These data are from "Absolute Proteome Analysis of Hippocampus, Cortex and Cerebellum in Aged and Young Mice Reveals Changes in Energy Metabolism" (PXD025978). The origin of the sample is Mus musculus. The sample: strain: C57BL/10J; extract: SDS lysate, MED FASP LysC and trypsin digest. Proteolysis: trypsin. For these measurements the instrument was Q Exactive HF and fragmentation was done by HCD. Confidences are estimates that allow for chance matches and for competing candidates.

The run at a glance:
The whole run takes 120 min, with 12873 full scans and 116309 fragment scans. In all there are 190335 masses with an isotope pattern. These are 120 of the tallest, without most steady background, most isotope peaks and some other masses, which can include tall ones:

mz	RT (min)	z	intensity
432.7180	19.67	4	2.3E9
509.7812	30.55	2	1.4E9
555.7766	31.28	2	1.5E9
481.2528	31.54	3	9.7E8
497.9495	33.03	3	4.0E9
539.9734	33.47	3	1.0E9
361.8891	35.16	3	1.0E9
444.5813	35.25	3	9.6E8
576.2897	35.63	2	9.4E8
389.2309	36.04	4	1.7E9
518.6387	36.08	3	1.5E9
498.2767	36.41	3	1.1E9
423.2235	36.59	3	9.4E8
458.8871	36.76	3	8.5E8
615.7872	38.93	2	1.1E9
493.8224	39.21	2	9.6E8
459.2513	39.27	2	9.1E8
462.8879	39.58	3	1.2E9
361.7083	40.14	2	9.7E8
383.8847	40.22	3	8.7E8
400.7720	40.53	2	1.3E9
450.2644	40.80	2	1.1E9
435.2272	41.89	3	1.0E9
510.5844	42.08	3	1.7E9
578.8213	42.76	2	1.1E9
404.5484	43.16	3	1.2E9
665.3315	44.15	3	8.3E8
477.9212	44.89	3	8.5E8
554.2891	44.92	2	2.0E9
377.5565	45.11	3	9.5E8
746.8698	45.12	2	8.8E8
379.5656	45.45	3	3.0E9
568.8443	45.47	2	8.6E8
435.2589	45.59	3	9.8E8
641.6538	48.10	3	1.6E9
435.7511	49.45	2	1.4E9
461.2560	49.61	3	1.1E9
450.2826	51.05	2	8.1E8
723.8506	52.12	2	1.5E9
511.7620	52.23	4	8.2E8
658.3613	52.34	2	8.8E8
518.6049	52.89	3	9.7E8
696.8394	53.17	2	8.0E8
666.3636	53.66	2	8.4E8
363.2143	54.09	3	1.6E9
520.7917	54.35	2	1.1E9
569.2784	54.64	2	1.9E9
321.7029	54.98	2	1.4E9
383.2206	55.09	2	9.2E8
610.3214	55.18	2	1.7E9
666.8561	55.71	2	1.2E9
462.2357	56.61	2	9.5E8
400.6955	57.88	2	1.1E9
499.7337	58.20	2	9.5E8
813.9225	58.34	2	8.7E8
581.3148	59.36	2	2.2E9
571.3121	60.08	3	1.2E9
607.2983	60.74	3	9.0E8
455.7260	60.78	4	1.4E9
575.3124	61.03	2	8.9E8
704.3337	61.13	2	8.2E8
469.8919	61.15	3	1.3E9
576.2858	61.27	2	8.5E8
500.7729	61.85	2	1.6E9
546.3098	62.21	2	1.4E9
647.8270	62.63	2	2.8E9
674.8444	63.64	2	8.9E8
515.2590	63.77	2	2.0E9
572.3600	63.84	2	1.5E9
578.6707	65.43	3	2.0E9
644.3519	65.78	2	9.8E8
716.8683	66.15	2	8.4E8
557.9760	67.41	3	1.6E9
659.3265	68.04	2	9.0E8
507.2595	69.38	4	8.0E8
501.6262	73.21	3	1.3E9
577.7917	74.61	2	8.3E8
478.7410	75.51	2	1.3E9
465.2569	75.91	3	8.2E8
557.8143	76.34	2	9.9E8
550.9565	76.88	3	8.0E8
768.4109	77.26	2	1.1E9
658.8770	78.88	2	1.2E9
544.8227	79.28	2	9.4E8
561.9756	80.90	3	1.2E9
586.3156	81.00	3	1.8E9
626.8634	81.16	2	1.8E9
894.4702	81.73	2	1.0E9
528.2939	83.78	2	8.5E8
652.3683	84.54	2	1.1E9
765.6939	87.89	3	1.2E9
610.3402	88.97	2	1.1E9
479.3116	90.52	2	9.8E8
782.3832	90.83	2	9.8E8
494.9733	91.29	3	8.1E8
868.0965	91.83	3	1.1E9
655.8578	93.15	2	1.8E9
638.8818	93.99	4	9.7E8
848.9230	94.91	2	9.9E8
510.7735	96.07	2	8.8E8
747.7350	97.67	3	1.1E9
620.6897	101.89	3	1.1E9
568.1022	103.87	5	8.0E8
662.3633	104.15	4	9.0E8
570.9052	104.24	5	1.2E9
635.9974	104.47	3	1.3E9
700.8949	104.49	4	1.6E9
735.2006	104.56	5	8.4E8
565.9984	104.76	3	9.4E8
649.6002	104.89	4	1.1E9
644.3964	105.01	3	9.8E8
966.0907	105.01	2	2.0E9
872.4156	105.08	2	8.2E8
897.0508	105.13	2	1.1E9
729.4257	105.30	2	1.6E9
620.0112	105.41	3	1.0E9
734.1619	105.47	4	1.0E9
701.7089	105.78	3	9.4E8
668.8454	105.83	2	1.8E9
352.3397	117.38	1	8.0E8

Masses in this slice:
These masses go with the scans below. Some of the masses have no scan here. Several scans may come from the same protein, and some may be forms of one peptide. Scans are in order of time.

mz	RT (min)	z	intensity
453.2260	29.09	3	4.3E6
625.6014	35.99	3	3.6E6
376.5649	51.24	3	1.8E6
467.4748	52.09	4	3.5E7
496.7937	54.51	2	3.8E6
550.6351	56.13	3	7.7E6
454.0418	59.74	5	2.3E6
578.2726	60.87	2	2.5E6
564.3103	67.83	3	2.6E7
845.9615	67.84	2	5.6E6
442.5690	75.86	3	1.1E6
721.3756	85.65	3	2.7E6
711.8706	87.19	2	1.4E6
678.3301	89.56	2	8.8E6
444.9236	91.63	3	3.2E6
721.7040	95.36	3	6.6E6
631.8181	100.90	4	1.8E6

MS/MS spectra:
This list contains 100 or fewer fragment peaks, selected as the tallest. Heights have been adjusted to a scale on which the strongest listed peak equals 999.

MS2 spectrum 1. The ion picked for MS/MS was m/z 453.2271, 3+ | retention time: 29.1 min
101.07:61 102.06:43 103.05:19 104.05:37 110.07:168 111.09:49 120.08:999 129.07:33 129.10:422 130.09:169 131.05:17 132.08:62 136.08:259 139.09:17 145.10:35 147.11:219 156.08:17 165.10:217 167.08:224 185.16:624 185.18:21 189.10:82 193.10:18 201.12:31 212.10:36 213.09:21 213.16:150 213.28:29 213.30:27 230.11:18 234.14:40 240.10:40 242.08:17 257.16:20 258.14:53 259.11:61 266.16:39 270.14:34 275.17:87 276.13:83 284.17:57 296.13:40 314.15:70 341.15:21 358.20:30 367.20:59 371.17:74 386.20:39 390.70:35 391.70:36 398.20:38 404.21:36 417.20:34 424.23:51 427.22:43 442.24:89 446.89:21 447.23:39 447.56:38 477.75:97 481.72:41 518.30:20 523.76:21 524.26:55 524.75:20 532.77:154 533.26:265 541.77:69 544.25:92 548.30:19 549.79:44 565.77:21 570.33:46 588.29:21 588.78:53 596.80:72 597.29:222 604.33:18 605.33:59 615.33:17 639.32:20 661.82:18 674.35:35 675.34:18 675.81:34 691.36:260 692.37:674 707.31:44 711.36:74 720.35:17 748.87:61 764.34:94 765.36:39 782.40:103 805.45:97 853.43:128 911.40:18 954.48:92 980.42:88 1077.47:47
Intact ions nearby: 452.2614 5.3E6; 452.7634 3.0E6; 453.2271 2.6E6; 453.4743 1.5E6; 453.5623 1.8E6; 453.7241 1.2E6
Peptide matches:
- FQQTAAYRNMK [99%]
From: Leucine zipper transcription factor-like protein 1 (Lztfl1, Q9JHQ5)
Identified fragments: 120.08 (Imm-F); 129.10 (y1-H2O); 533.26 (y9-NH3^2); 136.08 (Imm-Y); 597.29 (y10-NH3^2); 147.11 (y1); 130.09 (y1-NH3); 532.77 (y9-H2O^2); 853.43 (y7); 782.40 (y6); 477.75 (y8^2); 954.48 (y8); 276.13 (b2); 711.36 (y5); 596.80 (y10-H2O^2); 541.77 (y9^2); 259.11 (b2-NH3); 101.07 (Imm-Q); 427.22 (y7^2); 447.23 (prec-H2O^3); 447.56 (prec-NH3^3); 104.05 (Imm-M); 391.70 (y6^2); 548.30 (y4)

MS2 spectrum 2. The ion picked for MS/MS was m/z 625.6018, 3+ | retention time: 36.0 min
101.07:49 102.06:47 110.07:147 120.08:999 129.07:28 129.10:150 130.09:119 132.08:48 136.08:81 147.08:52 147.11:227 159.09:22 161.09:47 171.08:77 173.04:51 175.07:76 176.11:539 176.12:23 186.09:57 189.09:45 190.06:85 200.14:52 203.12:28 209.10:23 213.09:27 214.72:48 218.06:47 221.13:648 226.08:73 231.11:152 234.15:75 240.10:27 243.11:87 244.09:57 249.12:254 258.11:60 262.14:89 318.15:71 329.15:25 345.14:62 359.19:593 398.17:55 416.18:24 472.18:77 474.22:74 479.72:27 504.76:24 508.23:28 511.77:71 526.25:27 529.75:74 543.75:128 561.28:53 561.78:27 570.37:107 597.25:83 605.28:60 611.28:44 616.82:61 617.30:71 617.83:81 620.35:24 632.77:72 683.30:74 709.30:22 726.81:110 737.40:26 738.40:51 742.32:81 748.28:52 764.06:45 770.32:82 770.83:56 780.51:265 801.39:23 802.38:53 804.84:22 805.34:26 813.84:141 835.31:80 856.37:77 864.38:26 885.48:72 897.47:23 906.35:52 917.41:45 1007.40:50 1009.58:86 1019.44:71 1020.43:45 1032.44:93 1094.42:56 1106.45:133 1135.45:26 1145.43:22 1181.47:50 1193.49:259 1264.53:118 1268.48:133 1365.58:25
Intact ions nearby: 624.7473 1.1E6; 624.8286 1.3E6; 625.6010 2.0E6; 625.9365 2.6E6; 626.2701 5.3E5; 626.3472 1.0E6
Peptide matches:
- FTSSSTASSYNHMDPDK [98%]
From: Torsin-1A-interacting protein 1 (Tor1aip1, Q921T2)
Identified fragments: 120.08 (Imm-F); 221.13 (a2); 359.19 (y3); 1193.49 (y10); 249.12 (b2); 147.11 (y1); 231.11 (b2-H2O); 129.10 (y1-H2O); 110.07 (Imm-H); 813.84 (y15^2); 1106.45 (y9); 130.09 (y1-NH3); 1264.53 (y11); 726.81 (y13^2); 262.14 (y2); 597.25 (y10^2); 770.32 (y14^2); 136.08 (Imm-Y); 742.32 (y6); 856.37 (b9); 171.08 (TS-H2O internal); 175.07 (SS internal); 474.22 (y4); 683.30 (y12^2); 632.77 (y11^2); 1019.44 (b10); 318.15 (b3-H2O); 147.08 (SS-CO internal); 161.09 (TS-CO internal); 189.09 (TS internal); 213.09 (DP internal); 864.38 (y16^2); 805.34 (y15-NH3^2); 1365.58 (y12); 804.84 (y15-H2O^2)

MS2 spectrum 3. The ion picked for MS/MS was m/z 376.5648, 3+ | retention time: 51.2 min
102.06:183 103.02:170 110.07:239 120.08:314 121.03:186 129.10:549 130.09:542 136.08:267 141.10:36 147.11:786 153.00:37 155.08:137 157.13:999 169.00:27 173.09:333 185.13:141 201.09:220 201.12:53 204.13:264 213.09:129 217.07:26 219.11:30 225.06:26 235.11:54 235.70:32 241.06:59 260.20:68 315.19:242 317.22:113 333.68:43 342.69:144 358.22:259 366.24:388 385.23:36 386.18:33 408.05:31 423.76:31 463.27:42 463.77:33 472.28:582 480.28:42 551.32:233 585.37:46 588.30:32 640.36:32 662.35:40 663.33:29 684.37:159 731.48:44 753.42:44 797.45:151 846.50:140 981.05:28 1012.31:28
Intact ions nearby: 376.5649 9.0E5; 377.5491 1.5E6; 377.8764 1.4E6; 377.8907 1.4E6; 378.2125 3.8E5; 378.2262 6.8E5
Peptide matches:
- AIPDTRLTIK [90%]
From: PRKCA-binding protein (Pick1, Q62083)
Identified fragments: 157.13 (a2); 147.11 (y1); 472.28 (y8^2); 129.10 (y1-H2O); 130.09 (y1-NH3); 366.24 (y6^2); 315.19 (y8^3); 684.37 (PDTRLT internal); 185.13 (b2); 846.50 (y7); 213.09 (PD internal); 260.20 (y2); 731.48 (y6); 463.27 (y8-H2O^2); 463.77 (y8-NH3^2); 423.76 (y7^2)

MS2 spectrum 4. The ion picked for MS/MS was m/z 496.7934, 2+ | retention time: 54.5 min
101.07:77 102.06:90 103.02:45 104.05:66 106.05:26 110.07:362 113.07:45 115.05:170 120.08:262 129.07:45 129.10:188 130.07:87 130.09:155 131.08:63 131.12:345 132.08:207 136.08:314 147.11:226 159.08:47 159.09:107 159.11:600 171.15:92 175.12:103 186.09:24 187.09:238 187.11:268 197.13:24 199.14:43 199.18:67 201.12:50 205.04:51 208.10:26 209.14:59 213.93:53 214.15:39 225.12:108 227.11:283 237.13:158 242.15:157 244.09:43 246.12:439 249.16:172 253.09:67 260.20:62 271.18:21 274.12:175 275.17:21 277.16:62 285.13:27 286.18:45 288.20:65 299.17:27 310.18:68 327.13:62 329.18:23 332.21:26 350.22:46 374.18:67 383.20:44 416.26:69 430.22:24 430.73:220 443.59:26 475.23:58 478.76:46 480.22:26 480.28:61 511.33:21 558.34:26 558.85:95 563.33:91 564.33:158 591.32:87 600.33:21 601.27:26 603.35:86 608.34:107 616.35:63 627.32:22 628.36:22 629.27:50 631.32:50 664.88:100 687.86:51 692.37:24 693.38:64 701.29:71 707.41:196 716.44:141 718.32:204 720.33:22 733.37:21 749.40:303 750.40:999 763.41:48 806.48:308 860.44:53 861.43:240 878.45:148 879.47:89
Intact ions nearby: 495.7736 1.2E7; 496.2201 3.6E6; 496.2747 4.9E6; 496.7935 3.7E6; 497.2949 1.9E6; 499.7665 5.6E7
Peptide matches:
- SVVVQGLYK [99%]
From: Kelch repeat and BTB domain-containing protein 2 (Kbtbd2, G3X9X1)
Identified fragments: 159.11 (a2); 136.08 (Imm-Y); 806.48 (y7); 187.11 (b2); 147.11 (y1); 707.41 (y6); 129.10 (y1-H2O); 130.09 (y1-NH3); 608.34 (y5); 591.32 (y5-NH3); 101.07 (Imm-Q); 310.18 (y2); 480.28 (y4); 286.18 (b3); 299.17 (QGL internal)

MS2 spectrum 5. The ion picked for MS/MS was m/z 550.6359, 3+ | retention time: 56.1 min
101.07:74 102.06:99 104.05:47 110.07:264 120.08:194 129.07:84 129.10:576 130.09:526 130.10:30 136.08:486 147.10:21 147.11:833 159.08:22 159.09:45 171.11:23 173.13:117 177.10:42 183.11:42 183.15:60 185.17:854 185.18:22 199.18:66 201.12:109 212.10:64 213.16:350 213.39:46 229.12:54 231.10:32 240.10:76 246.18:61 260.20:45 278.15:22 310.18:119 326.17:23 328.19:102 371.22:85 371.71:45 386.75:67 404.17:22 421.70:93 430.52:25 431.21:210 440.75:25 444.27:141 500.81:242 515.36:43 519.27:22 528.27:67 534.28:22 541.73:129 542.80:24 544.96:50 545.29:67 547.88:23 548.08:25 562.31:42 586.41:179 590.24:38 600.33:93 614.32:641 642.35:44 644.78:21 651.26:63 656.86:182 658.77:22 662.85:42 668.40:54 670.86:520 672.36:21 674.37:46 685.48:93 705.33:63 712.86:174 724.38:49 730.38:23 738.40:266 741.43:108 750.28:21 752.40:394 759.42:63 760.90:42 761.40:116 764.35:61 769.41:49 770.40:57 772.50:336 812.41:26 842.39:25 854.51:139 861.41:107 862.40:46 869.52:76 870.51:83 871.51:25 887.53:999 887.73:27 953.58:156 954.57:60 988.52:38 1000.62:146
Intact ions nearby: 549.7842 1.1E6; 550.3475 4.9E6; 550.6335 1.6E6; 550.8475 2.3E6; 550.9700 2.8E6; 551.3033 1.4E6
Peptide matches:
- RLEELERTAELYK [95%]
From: PRKCA-binding protein (Pick1, Q62083)
Identified fragments: 147.11 (y1); 614.32 (b10^2); 129.10 (y1-H2O); 130.09 (y1-NH3); 670.86 (b11^2); 136.08 (Imm-Y); 752.40 (b12^2); 738.40 (y12-H2O^2); 310.18 (y2); 102.06 (Imm-E); 528.27 (b4); 545.29 (prec-NH3^3 isotope); 770.40 (b6); 544.96 (prec-NH3^3); 724.38 (y6); 440.75 (y7^2)
Probably mixed in: VLDSVARIVK/2 at m/z 550.35, with 213.16 (b2); 246.18 (y2); 328.19 (b3); 515.36 (y4); 586.41 (y5); 741.43 (b7); 772.50 (y7); 854.51 (b8); 887.53 (y8); 953.58 (b9); 1000.62 (y9)

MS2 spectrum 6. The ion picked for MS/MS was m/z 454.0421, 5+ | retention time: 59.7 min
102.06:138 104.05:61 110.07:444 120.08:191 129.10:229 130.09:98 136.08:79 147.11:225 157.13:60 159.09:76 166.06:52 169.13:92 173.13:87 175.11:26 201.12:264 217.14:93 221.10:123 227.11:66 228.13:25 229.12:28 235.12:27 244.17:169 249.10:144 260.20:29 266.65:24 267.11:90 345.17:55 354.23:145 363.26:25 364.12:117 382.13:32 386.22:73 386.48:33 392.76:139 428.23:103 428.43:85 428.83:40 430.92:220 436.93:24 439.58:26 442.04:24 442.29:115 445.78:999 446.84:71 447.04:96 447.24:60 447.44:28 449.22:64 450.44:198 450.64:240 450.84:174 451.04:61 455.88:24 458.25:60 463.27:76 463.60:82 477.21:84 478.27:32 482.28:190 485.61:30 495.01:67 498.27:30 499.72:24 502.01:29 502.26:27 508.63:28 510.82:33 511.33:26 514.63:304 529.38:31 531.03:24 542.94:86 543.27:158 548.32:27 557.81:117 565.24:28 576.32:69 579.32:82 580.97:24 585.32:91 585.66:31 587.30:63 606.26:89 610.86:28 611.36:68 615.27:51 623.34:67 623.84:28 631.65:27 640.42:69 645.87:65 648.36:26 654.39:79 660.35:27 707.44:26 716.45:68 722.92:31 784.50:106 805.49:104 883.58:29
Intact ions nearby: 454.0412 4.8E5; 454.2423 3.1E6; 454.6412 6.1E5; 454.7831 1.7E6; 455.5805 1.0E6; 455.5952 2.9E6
Peptide matches:
- EHDIETPHGMVHVTIRGLPK [99%]
From: Protein NDRG3 (Ndrg3, Q9QYF9)
Identified fragments: 110.07 (Imm-H); 514.63 (y14^3); 450.64 (prec-NH3^5); 129.10 (y1-H2O); 147.11 (y1); 450.44 (prec-H2O^5); 482.28 (y13^3); 450.84 (prec-NH3^5 isotope); 244.17 (y2); 249.10 (b2-H2O); 392.76 (y7^2); 102.06 (a1); 364.12 (b3-H2O); 442.29 (y8^2); 784.50 (y7); 428.23 (y19^5); 130.09 (y1-NH3); 267.11 (b2); 606.26 (b5-H2O); 428.43 (y19^5 isotope); 477.21 (b4-H2O); 654.39 (y12^2); 645.87 (y12-NH3^2); 451.04 (prec-NH3^5 2nd isotope); 104.05 (Imm-M); 510.82 (y9^2); 382.13 (b3); 722.92 (y13^2); 883.58 (y8); 565.24 (b10-H2O^2); 499.72 (b9-H2O^2)

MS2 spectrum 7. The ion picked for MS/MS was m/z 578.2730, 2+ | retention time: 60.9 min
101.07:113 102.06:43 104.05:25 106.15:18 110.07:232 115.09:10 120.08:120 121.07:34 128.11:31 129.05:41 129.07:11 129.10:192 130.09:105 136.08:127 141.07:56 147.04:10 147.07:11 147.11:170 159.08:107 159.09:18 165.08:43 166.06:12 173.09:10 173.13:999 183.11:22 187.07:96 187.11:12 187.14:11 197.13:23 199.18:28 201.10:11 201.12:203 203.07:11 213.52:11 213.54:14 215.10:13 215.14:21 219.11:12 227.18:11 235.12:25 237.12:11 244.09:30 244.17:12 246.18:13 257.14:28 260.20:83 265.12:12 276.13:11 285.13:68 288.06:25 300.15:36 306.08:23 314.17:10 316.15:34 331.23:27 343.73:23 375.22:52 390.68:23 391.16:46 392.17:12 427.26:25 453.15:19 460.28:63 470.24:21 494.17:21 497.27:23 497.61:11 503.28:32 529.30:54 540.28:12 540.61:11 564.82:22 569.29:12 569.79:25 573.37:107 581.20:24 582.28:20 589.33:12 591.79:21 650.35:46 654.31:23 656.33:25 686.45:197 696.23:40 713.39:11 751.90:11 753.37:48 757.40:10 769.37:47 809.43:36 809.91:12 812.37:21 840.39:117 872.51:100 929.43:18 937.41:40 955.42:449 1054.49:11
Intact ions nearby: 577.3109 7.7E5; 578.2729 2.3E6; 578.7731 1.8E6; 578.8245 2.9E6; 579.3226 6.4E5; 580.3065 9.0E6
Peptide matches:
- TVDSCFQDLK [99%]
From: Leucine zipper transcription factor-like protein 1 (Lztfl1, Q9JHQ5)
Identified fragments: 173.13 (a2); 955.42 (y8); 201.12 (b2); 129.10 (y1-H2O); 147.11 (y1); 120.08 (Imm-F); 840.39 (y7); 101.07 (Imm-Q); 130.09 (y1-NH3); 260.20 (y2); 375.22 (y3); 753.37 (y6); 650.35 (y5); 391.16 (FQD internal); 937.41 (y8-H2O); 316.15 (b3); 503.28 (y4); 244.09 (QD internal); 288.06 (DSC-H2O internal); 306.08 (DSC internal); 183.11 (b2-H2O); 494.17 (CFQD internal); 453.15 (DSCF internal); 215.10 (VD internal); 187.11 (VD-CO internal); 1054.49 (y9); 276.13 (FQ internal); 203.07 (DS internal)

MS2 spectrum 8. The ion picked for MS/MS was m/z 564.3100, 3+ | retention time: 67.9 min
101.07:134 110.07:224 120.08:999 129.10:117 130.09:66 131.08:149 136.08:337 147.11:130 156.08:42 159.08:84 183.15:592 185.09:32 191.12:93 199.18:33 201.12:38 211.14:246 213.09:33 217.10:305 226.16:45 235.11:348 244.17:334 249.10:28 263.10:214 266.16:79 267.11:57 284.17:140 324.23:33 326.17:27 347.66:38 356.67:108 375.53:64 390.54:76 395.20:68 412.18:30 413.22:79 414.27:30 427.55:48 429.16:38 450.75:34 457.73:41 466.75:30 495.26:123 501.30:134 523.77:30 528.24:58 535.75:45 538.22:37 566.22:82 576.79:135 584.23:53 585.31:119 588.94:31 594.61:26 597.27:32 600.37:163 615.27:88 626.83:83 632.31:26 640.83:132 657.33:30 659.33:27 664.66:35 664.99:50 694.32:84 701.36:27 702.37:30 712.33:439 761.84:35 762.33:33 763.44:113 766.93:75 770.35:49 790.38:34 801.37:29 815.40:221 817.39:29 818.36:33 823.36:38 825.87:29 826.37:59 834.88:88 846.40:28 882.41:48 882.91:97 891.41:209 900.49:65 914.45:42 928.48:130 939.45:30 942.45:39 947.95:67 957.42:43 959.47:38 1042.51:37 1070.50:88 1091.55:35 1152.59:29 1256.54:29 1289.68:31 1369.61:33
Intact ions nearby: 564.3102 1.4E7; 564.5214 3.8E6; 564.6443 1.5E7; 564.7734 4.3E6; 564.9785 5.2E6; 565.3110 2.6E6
Peptide matches:
- SASIRDANLYVSGLPK [99%]
From: ELAV-like protein 3 (Elavl3, Q60900) (or a close relative)
Identified fragments: 136.08 (Imm-Y); 244.17 (y2); 815.40 (b8); 600.37 (y6); 131.08 (a2); 501.30 (y5); 928.48 (b9); 147.11 (y1); 129.10 (y1-H2O); 763.44 (y7); 159.08 (b2); 766.93 (y14^2); 130.09 (y1-NH3); 900.49 (a9); 226.16 (y2-H2O); 1091.55 (b10); 414.27 (y4); 659.33 (b13-NH3^2); 701.36 (b7)

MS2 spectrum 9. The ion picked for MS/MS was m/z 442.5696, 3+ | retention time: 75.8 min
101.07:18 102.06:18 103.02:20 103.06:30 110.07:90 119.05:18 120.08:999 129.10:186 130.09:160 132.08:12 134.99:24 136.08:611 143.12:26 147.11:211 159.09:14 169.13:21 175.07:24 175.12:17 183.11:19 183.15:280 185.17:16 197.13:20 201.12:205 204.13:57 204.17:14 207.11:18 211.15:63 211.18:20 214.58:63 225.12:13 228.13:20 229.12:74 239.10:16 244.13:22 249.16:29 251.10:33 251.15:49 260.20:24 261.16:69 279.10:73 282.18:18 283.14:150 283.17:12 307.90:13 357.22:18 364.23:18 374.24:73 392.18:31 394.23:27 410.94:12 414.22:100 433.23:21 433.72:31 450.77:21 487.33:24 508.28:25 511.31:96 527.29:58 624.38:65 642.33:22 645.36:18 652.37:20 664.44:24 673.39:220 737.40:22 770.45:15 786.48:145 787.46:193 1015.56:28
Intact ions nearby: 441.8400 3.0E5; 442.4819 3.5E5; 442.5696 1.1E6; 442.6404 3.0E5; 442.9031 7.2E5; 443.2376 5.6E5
Peptide matches:
- FYDLYLHINK [99%]
From: Netrin receptor UNC5B (Unc5b, Q8K1S3)
Identified fragments: 120.08 (Imm-F); 136.08 (Imm-Y); 147.11 (y1); 201.12 (DL-CO internal); 129.10 (y1-H2O); 130.09 (y1-NH3); 283.14 (a2); 414.22 (YLH internal); 110.07 (Imm-H); 229.12 (DL internal); 374.24 (y3); 279.10 (YD internal); 261.16 (y2); 624.38 (y5); 251.15 (LH internal); 251.10 (YD-CO internal); 392.18 (YDL internal); 1015.56 (y8); 394.23 (y6^2); 508.28 (y8^2); 244.13 (y2-NH3); 450.77 (y7^2); 228.13 (IN internal); 364.23 (LHI internal); 357.22 (y3-NH3)

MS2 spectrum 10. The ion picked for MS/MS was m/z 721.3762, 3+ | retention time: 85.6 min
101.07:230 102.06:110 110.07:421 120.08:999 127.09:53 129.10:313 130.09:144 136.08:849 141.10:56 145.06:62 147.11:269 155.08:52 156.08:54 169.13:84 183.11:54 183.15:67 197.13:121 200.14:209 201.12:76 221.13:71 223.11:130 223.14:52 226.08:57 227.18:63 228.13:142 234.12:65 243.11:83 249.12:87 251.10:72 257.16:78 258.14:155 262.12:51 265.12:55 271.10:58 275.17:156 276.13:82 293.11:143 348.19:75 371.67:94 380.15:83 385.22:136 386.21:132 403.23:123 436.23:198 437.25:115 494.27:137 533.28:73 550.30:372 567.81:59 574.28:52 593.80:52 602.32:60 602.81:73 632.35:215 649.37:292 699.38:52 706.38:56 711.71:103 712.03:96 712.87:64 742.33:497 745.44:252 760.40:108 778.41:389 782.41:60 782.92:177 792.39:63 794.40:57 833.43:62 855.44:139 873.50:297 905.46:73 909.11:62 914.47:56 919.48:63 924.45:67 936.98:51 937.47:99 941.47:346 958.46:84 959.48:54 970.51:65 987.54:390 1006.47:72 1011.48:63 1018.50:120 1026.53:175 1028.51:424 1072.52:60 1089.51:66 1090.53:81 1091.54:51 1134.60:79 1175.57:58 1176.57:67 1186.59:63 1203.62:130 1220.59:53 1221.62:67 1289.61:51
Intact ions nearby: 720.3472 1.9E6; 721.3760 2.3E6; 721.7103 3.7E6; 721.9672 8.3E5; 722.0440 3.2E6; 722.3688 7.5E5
Peptide matches:
- NLAHPVIQNFSYEVFQQK [99%]
From: Telomeric repeat-binding factor 2 (Terf2, O35144)
Identified fragments: 120.08 (Imm-F); 136.08 (Imm-Y); 1028.51 (y8); 110.07 (Imm-H); 987.54 (b9); 778.41 (y6); 550.30 (y4); 941.47 (y7); 129.10 (y1-H2O); 873.50 (b8); 649.37 (y5); 147.11 (y1); 745.44 (b7); 101.07 (Imm-Q); 632.35 (b6); 200.14 (a2); 275.17 (y2); 258.14 (y2-NH3); 130.09 (y1-NH3); 293.11 (YE internal); 228.13 (b2); 855.44 (y14-NH3^2); 494.27 (b9^2); 385.22 (y3-H2O); 386.21 (y3-NH3); 1203.62 (b11-H2O); 223.11 (SY-CO internal); 403.23 (y3); 197.13 (PV internal); 437.25 (b8^2); 102.06 (Imm-E); 760.40 (y6-H2O); 169.13 (PV-CO internal); 243.11 (QN internal); 380.15 (SYE internal); 276.13 (FQ internal); 1134.60 (b10); 257.16 (y2-H2O); 533.28 (b5); 602.81 (b11-NH3^2); 251.10 (SY internal); 1176.57 (y9 isotope); 924.45 (y7-NH3); 234.12 (NF-CO internal); 970.51 (b9-NH3); 1011.48 (y8-NH3); 602.32 (b11-H2O^2); 567.81 (b10^2); 1175.57 (y9); 265.12 (YE-CO internal); 959.48 (y16-NH3^2); 699.38 (PVIQNF internal); 262.12 (NF internal); 1289.61 (y10)

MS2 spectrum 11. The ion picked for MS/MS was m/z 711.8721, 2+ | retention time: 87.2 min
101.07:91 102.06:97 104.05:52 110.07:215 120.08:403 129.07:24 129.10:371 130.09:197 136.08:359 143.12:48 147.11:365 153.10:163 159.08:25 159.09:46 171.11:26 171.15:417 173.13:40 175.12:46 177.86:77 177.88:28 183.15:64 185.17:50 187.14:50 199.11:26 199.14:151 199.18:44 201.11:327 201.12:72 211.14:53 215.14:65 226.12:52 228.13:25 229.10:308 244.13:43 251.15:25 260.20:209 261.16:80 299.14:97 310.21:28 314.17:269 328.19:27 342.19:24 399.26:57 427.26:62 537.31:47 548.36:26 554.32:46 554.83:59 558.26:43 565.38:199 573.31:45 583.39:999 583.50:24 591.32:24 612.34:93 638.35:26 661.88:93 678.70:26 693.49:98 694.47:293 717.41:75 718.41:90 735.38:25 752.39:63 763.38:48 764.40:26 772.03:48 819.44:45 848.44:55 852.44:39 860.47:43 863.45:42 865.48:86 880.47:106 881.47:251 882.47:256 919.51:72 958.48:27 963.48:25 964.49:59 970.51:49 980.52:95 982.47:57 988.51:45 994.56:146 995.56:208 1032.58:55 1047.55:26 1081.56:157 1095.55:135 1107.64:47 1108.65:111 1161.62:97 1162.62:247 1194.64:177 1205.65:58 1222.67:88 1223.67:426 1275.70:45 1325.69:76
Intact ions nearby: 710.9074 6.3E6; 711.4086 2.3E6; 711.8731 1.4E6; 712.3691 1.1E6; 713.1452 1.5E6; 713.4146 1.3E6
Peptide matches:
- PMLTDLNTYLNK [99%]
From: PRKCA-binding protein (Pick1, Q62083)
Identified fragments: 129.10 (y1-H2O); 147.11 (y1); 136.08 (Imm-Y); 201.11 (a2); 229.10 (b2); 130.09 (y1-NH3); 1194.64 (y10); 1081.56 (y9); 980.52 (y8); 865.48 (y7); 261.16 (y2); 1325.69 (y11); 752.39 (y6); 848.44 (y7-NH3); 104.05 (Imm-M); 537.31 (y4); 244.13 (y2-NH3); 558.26 (b5); 638.35 (y5); 735.38 (y6-NH3); 963.48 (y8-NH3); 342.19 (b3)

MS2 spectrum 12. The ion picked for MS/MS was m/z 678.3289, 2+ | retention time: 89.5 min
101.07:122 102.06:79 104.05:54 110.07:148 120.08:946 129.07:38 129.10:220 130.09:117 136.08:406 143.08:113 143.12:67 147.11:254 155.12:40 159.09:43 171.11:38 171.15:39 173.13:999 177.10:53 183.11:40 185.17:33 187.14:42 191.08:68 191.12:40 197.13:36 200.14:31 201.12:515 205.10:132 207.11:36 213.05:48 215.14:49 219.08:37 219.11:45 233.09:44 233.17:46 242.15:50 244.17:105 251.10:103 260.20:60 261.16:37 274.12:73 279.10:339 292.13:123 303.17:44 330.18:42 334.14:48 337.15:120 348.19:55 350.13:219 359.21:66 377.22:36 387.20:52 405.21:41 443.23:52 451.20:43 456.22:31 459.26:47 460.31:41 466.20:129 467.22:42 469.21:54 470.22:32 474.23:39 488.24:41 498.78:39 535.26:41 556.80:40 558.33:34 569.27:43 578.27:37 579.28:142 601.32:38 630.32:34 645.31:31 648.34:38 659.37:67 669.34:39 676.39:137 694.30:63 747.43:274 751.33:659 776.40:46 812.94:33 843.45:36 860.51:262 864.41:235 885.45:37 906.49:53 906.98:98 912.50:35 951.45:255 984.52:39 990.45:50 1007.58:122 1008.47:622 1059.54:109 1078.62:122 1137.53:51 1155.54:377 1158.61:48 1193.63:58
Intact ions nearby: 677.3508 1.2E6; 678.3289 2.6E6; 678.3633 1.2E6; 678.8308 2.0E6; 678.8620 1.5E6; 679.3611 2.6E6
Peptide matches:
- SLFGSIGDIESCK [99%]
From: ELAV-like protein 3 (Elavl3, Q60900)
Identified fragments: 173.13 (a2); 120.08 (Imm-F); 751.33 (y7); 1008.47 (y10); 201.12 (b2); 1155.54 (y11); 951.45 (y9); 147.11 (y1); 864.41 (y8); 129.10 (y1-H2O); 579.28 (y5); 205.10 (FG internal); 466.20 (y4); 292.13 (FGS internal); 337.15 (y3); 130.09 (y1-NH3); 102.06 (Imm-E); 274.12 (FGS-H2O internal); 143.12 (IG-CO internal); 348.19 (b3); 177.10 (FG-CO internal); 387.20 (b4-H2O); 1137.53 (y11-H2O); 990.45 (y10-H2O); 233.17 (LF-CO internal); 233.09 (y2-NH3); 569.27 (y11-H2O^2); 330.18 (b3-H2O); 467.22 (y9-H2O^2); 405.21 (b4); 183.11 (b2-H2O); 474.23 (b5-H2O); 171.11 (IG internal); 261.16 (LF internal); 578.27 (y11^2); 377.22 (a4)
Probably mixed in: YDAFLASESLIK/2 at m/z 678.86, with 260.20 (y2); 279.10 (b2); 350.13 (b3); 460.31 (y4); 676.39 (y6); 747.43 (y7); 860.51 (y8); 1007.58 (y9); 1078.62 (y10)

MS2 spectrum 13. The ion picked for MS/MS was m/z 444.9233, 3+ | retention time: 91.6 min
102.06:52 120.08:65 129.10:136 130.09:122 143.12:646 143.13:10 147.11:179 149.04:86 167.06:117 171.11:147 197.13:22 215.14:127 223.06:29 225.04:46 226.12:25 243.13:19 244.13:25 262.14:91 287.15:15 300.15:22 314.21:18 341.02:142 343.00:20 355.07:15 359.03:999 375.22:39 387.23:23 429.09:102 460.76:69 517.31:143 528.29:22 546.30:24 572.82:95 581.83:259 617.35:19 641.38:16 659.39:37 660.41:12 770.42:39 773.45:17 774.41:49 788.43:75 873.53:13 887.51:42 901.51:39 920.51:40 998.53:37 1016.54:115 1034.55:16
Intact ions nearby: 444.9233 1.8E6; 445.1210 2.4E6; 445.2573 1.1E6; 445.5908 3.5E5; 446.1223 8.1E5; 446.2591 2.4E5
Peptide matches:
- GLELFRLELDK [99%]
From: Protein Njmu-R1 (Q9CYI0)
Identified fragments: 143.12 (a2); 581.83 (y9^2); 147.11 (y1); 171.11 (b2); 517.31 (y8^2); 129.10 (y1-H2O); 215.14 (LE-CO internal); 130.09 (y1-NH3); 572.82 (y9-H2O^2); 262.14 (y2); 460.76 (y7^2); 120.08 (Imm-F); 102.06 (Imm-E); 920.51 (y7); 375.22 (y3); 244.13 (y2-H2O); 546.30 (ELFR internal); 387.23 (y6^2); 300.15 (b3); 617.35 (y5); 243.13 (LE internal); 773.45 (y6)

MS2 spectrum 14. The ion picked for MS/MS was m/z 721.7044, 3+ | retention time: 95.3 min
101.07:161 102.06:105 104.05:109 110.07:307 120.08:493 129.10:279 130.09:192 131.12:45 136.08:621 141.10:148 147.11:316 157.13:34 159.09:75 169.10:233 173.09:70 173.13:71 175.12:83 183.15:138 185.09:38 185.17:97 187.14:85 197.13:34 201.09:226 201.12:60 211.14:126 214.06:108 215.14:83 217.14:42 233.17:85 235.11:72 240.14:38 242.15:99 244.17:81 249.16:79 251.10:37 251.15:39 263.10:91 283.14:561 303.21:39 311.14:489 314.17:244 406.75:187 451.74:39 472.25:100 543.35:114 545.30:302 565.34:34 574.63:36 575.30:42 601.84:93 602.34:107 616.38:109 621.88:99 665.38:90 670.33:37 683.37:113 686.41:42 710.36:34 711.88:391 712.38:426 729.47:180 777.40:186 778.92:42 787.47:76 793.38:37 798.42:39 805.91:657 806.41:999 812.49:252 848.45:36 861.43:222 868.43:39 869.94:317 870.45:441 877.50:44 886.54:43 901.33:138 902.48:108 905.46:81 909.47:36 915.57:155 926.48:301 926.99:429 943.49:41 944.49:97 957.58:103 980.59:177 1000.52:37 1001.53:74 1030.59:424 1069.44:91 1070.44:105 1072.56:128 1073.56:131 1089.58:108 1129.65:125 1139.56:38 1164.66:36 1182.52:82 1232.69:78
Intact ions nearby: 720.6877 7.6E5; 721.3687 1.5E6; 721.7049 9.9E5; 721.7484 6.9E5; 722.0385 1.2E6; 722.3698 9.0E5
Peptide matches:
- YFLQGMGYIPSASMTRLAR with an M+1 precursor [99%]
From: Protein NDRG3 (Ndrg3, Q9QYF9)
Identified fragments: 806.41 (y15^2 isotope); 805.91 (y15^2); 136.08 (Imm-Y); 283.14 (a2); 120.08 (Imm-F); 311.14 (b2); 926.99 (y17^2 isotope); 712.38 (y13^2 isotope); 711.88 (y13^2); 869.94 (y16^2); 545.30 (y10^2); 926.48 (y17^2); 861.43 (y16-NH3^2); 777.40 (y14^2); 101.07 (Imm-Q); 1073.56 (y10-NH3 isotope); 1072.56 (y10-NH3); 683.37 (y12^2); 616.38 (y5); 104.05 (Imm-M); 1089.58 (y10); 602.34 (y11^2 isotope); 601.84 (y11^2); 175.12 (y1)

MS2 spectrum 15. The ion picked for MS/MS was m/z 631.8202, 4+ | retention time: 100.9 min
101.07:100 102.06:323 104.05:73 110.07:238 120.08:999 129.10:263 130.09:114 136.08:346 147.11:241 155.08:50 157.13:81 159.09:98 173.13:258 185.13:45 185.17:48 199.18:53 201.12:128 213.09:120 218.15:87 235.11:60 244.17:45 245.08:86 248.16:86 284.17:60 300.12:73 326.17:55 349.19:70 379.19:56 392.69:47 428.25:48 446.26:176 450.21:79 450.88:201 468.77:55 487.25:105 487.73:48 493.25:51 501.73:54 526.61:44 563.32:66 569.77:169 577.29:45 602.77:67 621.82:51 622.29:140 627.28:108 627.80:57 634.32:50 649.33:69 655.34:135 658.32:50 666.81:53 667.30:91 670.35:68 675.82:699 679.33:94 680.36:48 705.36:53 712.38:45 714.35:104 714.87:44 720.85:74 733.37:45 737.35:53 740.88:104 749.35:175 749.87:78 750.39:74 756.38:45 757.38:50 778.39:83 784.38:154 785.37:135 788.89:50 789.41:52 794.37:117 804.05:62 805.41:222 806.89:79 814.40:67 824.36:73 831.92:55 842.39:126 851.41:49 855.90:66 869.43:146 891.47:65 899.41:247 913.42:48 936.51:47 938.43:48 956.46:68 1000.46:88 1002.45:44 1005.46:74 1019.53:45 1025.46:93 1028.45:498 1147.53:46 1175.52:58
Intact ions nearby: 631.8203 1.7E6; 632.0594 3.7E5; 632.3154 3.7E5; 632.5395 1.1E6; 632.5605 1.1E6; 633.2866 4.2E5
Peptide matches:
- MLRFLESHLDDTEPYLLTMAK with an M+1 precursor [80%]
From: Telomeric repeat-binding factor 2 (Terf2, O35144), if the peptide is right
Identified fragments: 120.08 (Imm-F); 136.08 (Imm-Y); 102.06 (Imm-E); 129.10 (y1-H2O); 147.11 (y1); 110.07 (Imm-H); 785.37 (b13-H2O^2); 201.12 (b3^2); 794.37 (b13^2); 130.09 (y1-NH3); 679.33 (b11^2); 218.15 (y2); 720.85 (b12-H2O^2); 104.05 (Imm-M); 349.19 (y3); 563.32 (y5); 468.77 (y8^2); 621.82 (b10^2); 936.51 (y8)

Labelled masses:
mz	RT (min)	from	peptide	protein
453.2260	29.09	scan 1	FQQTAAYRNMK	Lztfl1
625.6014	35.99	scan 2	FTSSSTASSYNHMDPDK	Tor1aip1
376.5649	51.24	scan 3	AIPDTRLTIK	Pick1
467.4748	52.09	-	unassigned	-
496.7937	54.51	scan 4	SVVVQGLYK	Kbtbd2
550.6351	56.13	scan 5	RLEELERTAELYK	Pick1
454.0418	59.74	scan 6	EHDIETPHGMVHVTIRGLPK	Ndrg3
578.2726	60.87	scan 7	TVDSCFQDLK	Lztfl1
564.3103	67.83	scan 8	SASIRDANLYVSGLPK	Elavl3 (or a close relative)
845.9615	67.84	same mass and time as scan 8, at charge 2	SASIRDANLYVSGLPK	Elavl3 (or a close relative)
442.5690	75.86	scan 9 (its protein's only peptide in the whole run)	FYDLYLHINK	Unc5b (rests on one peptide)
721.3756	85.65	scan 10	NLAHPVIQNFSYEVFQQK	Terf2
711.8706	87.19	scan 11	PMLTDLNTYLNK	Pick1
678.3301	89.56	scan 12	SLFGSIGDIESCK	Elavl3
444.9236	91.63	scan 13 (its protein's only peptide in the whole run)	GLELFRLELDK	Protein Njmu-R1 (Q9CYI0) (rests on one peptide)
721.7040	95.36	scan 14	YFLQGMGYIPSASMTRLAR with an M+1 precursor	Ndrg3
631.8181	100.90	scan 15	MLRFLESHLDDTEPYLLTMAK with an M+1 precursor (uncertain)	Terf2, if the peptide is right

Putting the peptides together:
- Scans 1 and 7: 2 peptides of Leucine zipper transcription factor-like protein 1 (Lztfl1, Q9JHQ5). These scans cover residues 31-40 and 265-275 of its 299 residues.
- Scans 3, 5 and 11: 3 peptides of PRKCA-binding protein (Pick1, Q62083). These scans cover residues 152-164 and 230-251 of its 416 residues.
- Scans 6 and 14: 2 peptides of Protein NDRG3 (Ndrg3, Q9QYF9). These scans cover residues 32-51 and 308-326 of its 375 residues.
- Scans 8 and 12: 2 peptides of ELAV-like protein 3 (Elavl3, Q60900). These scans cover residues 57-69 and 119-134 of its 367 residues. 1 of the peptides could also come from a close relative.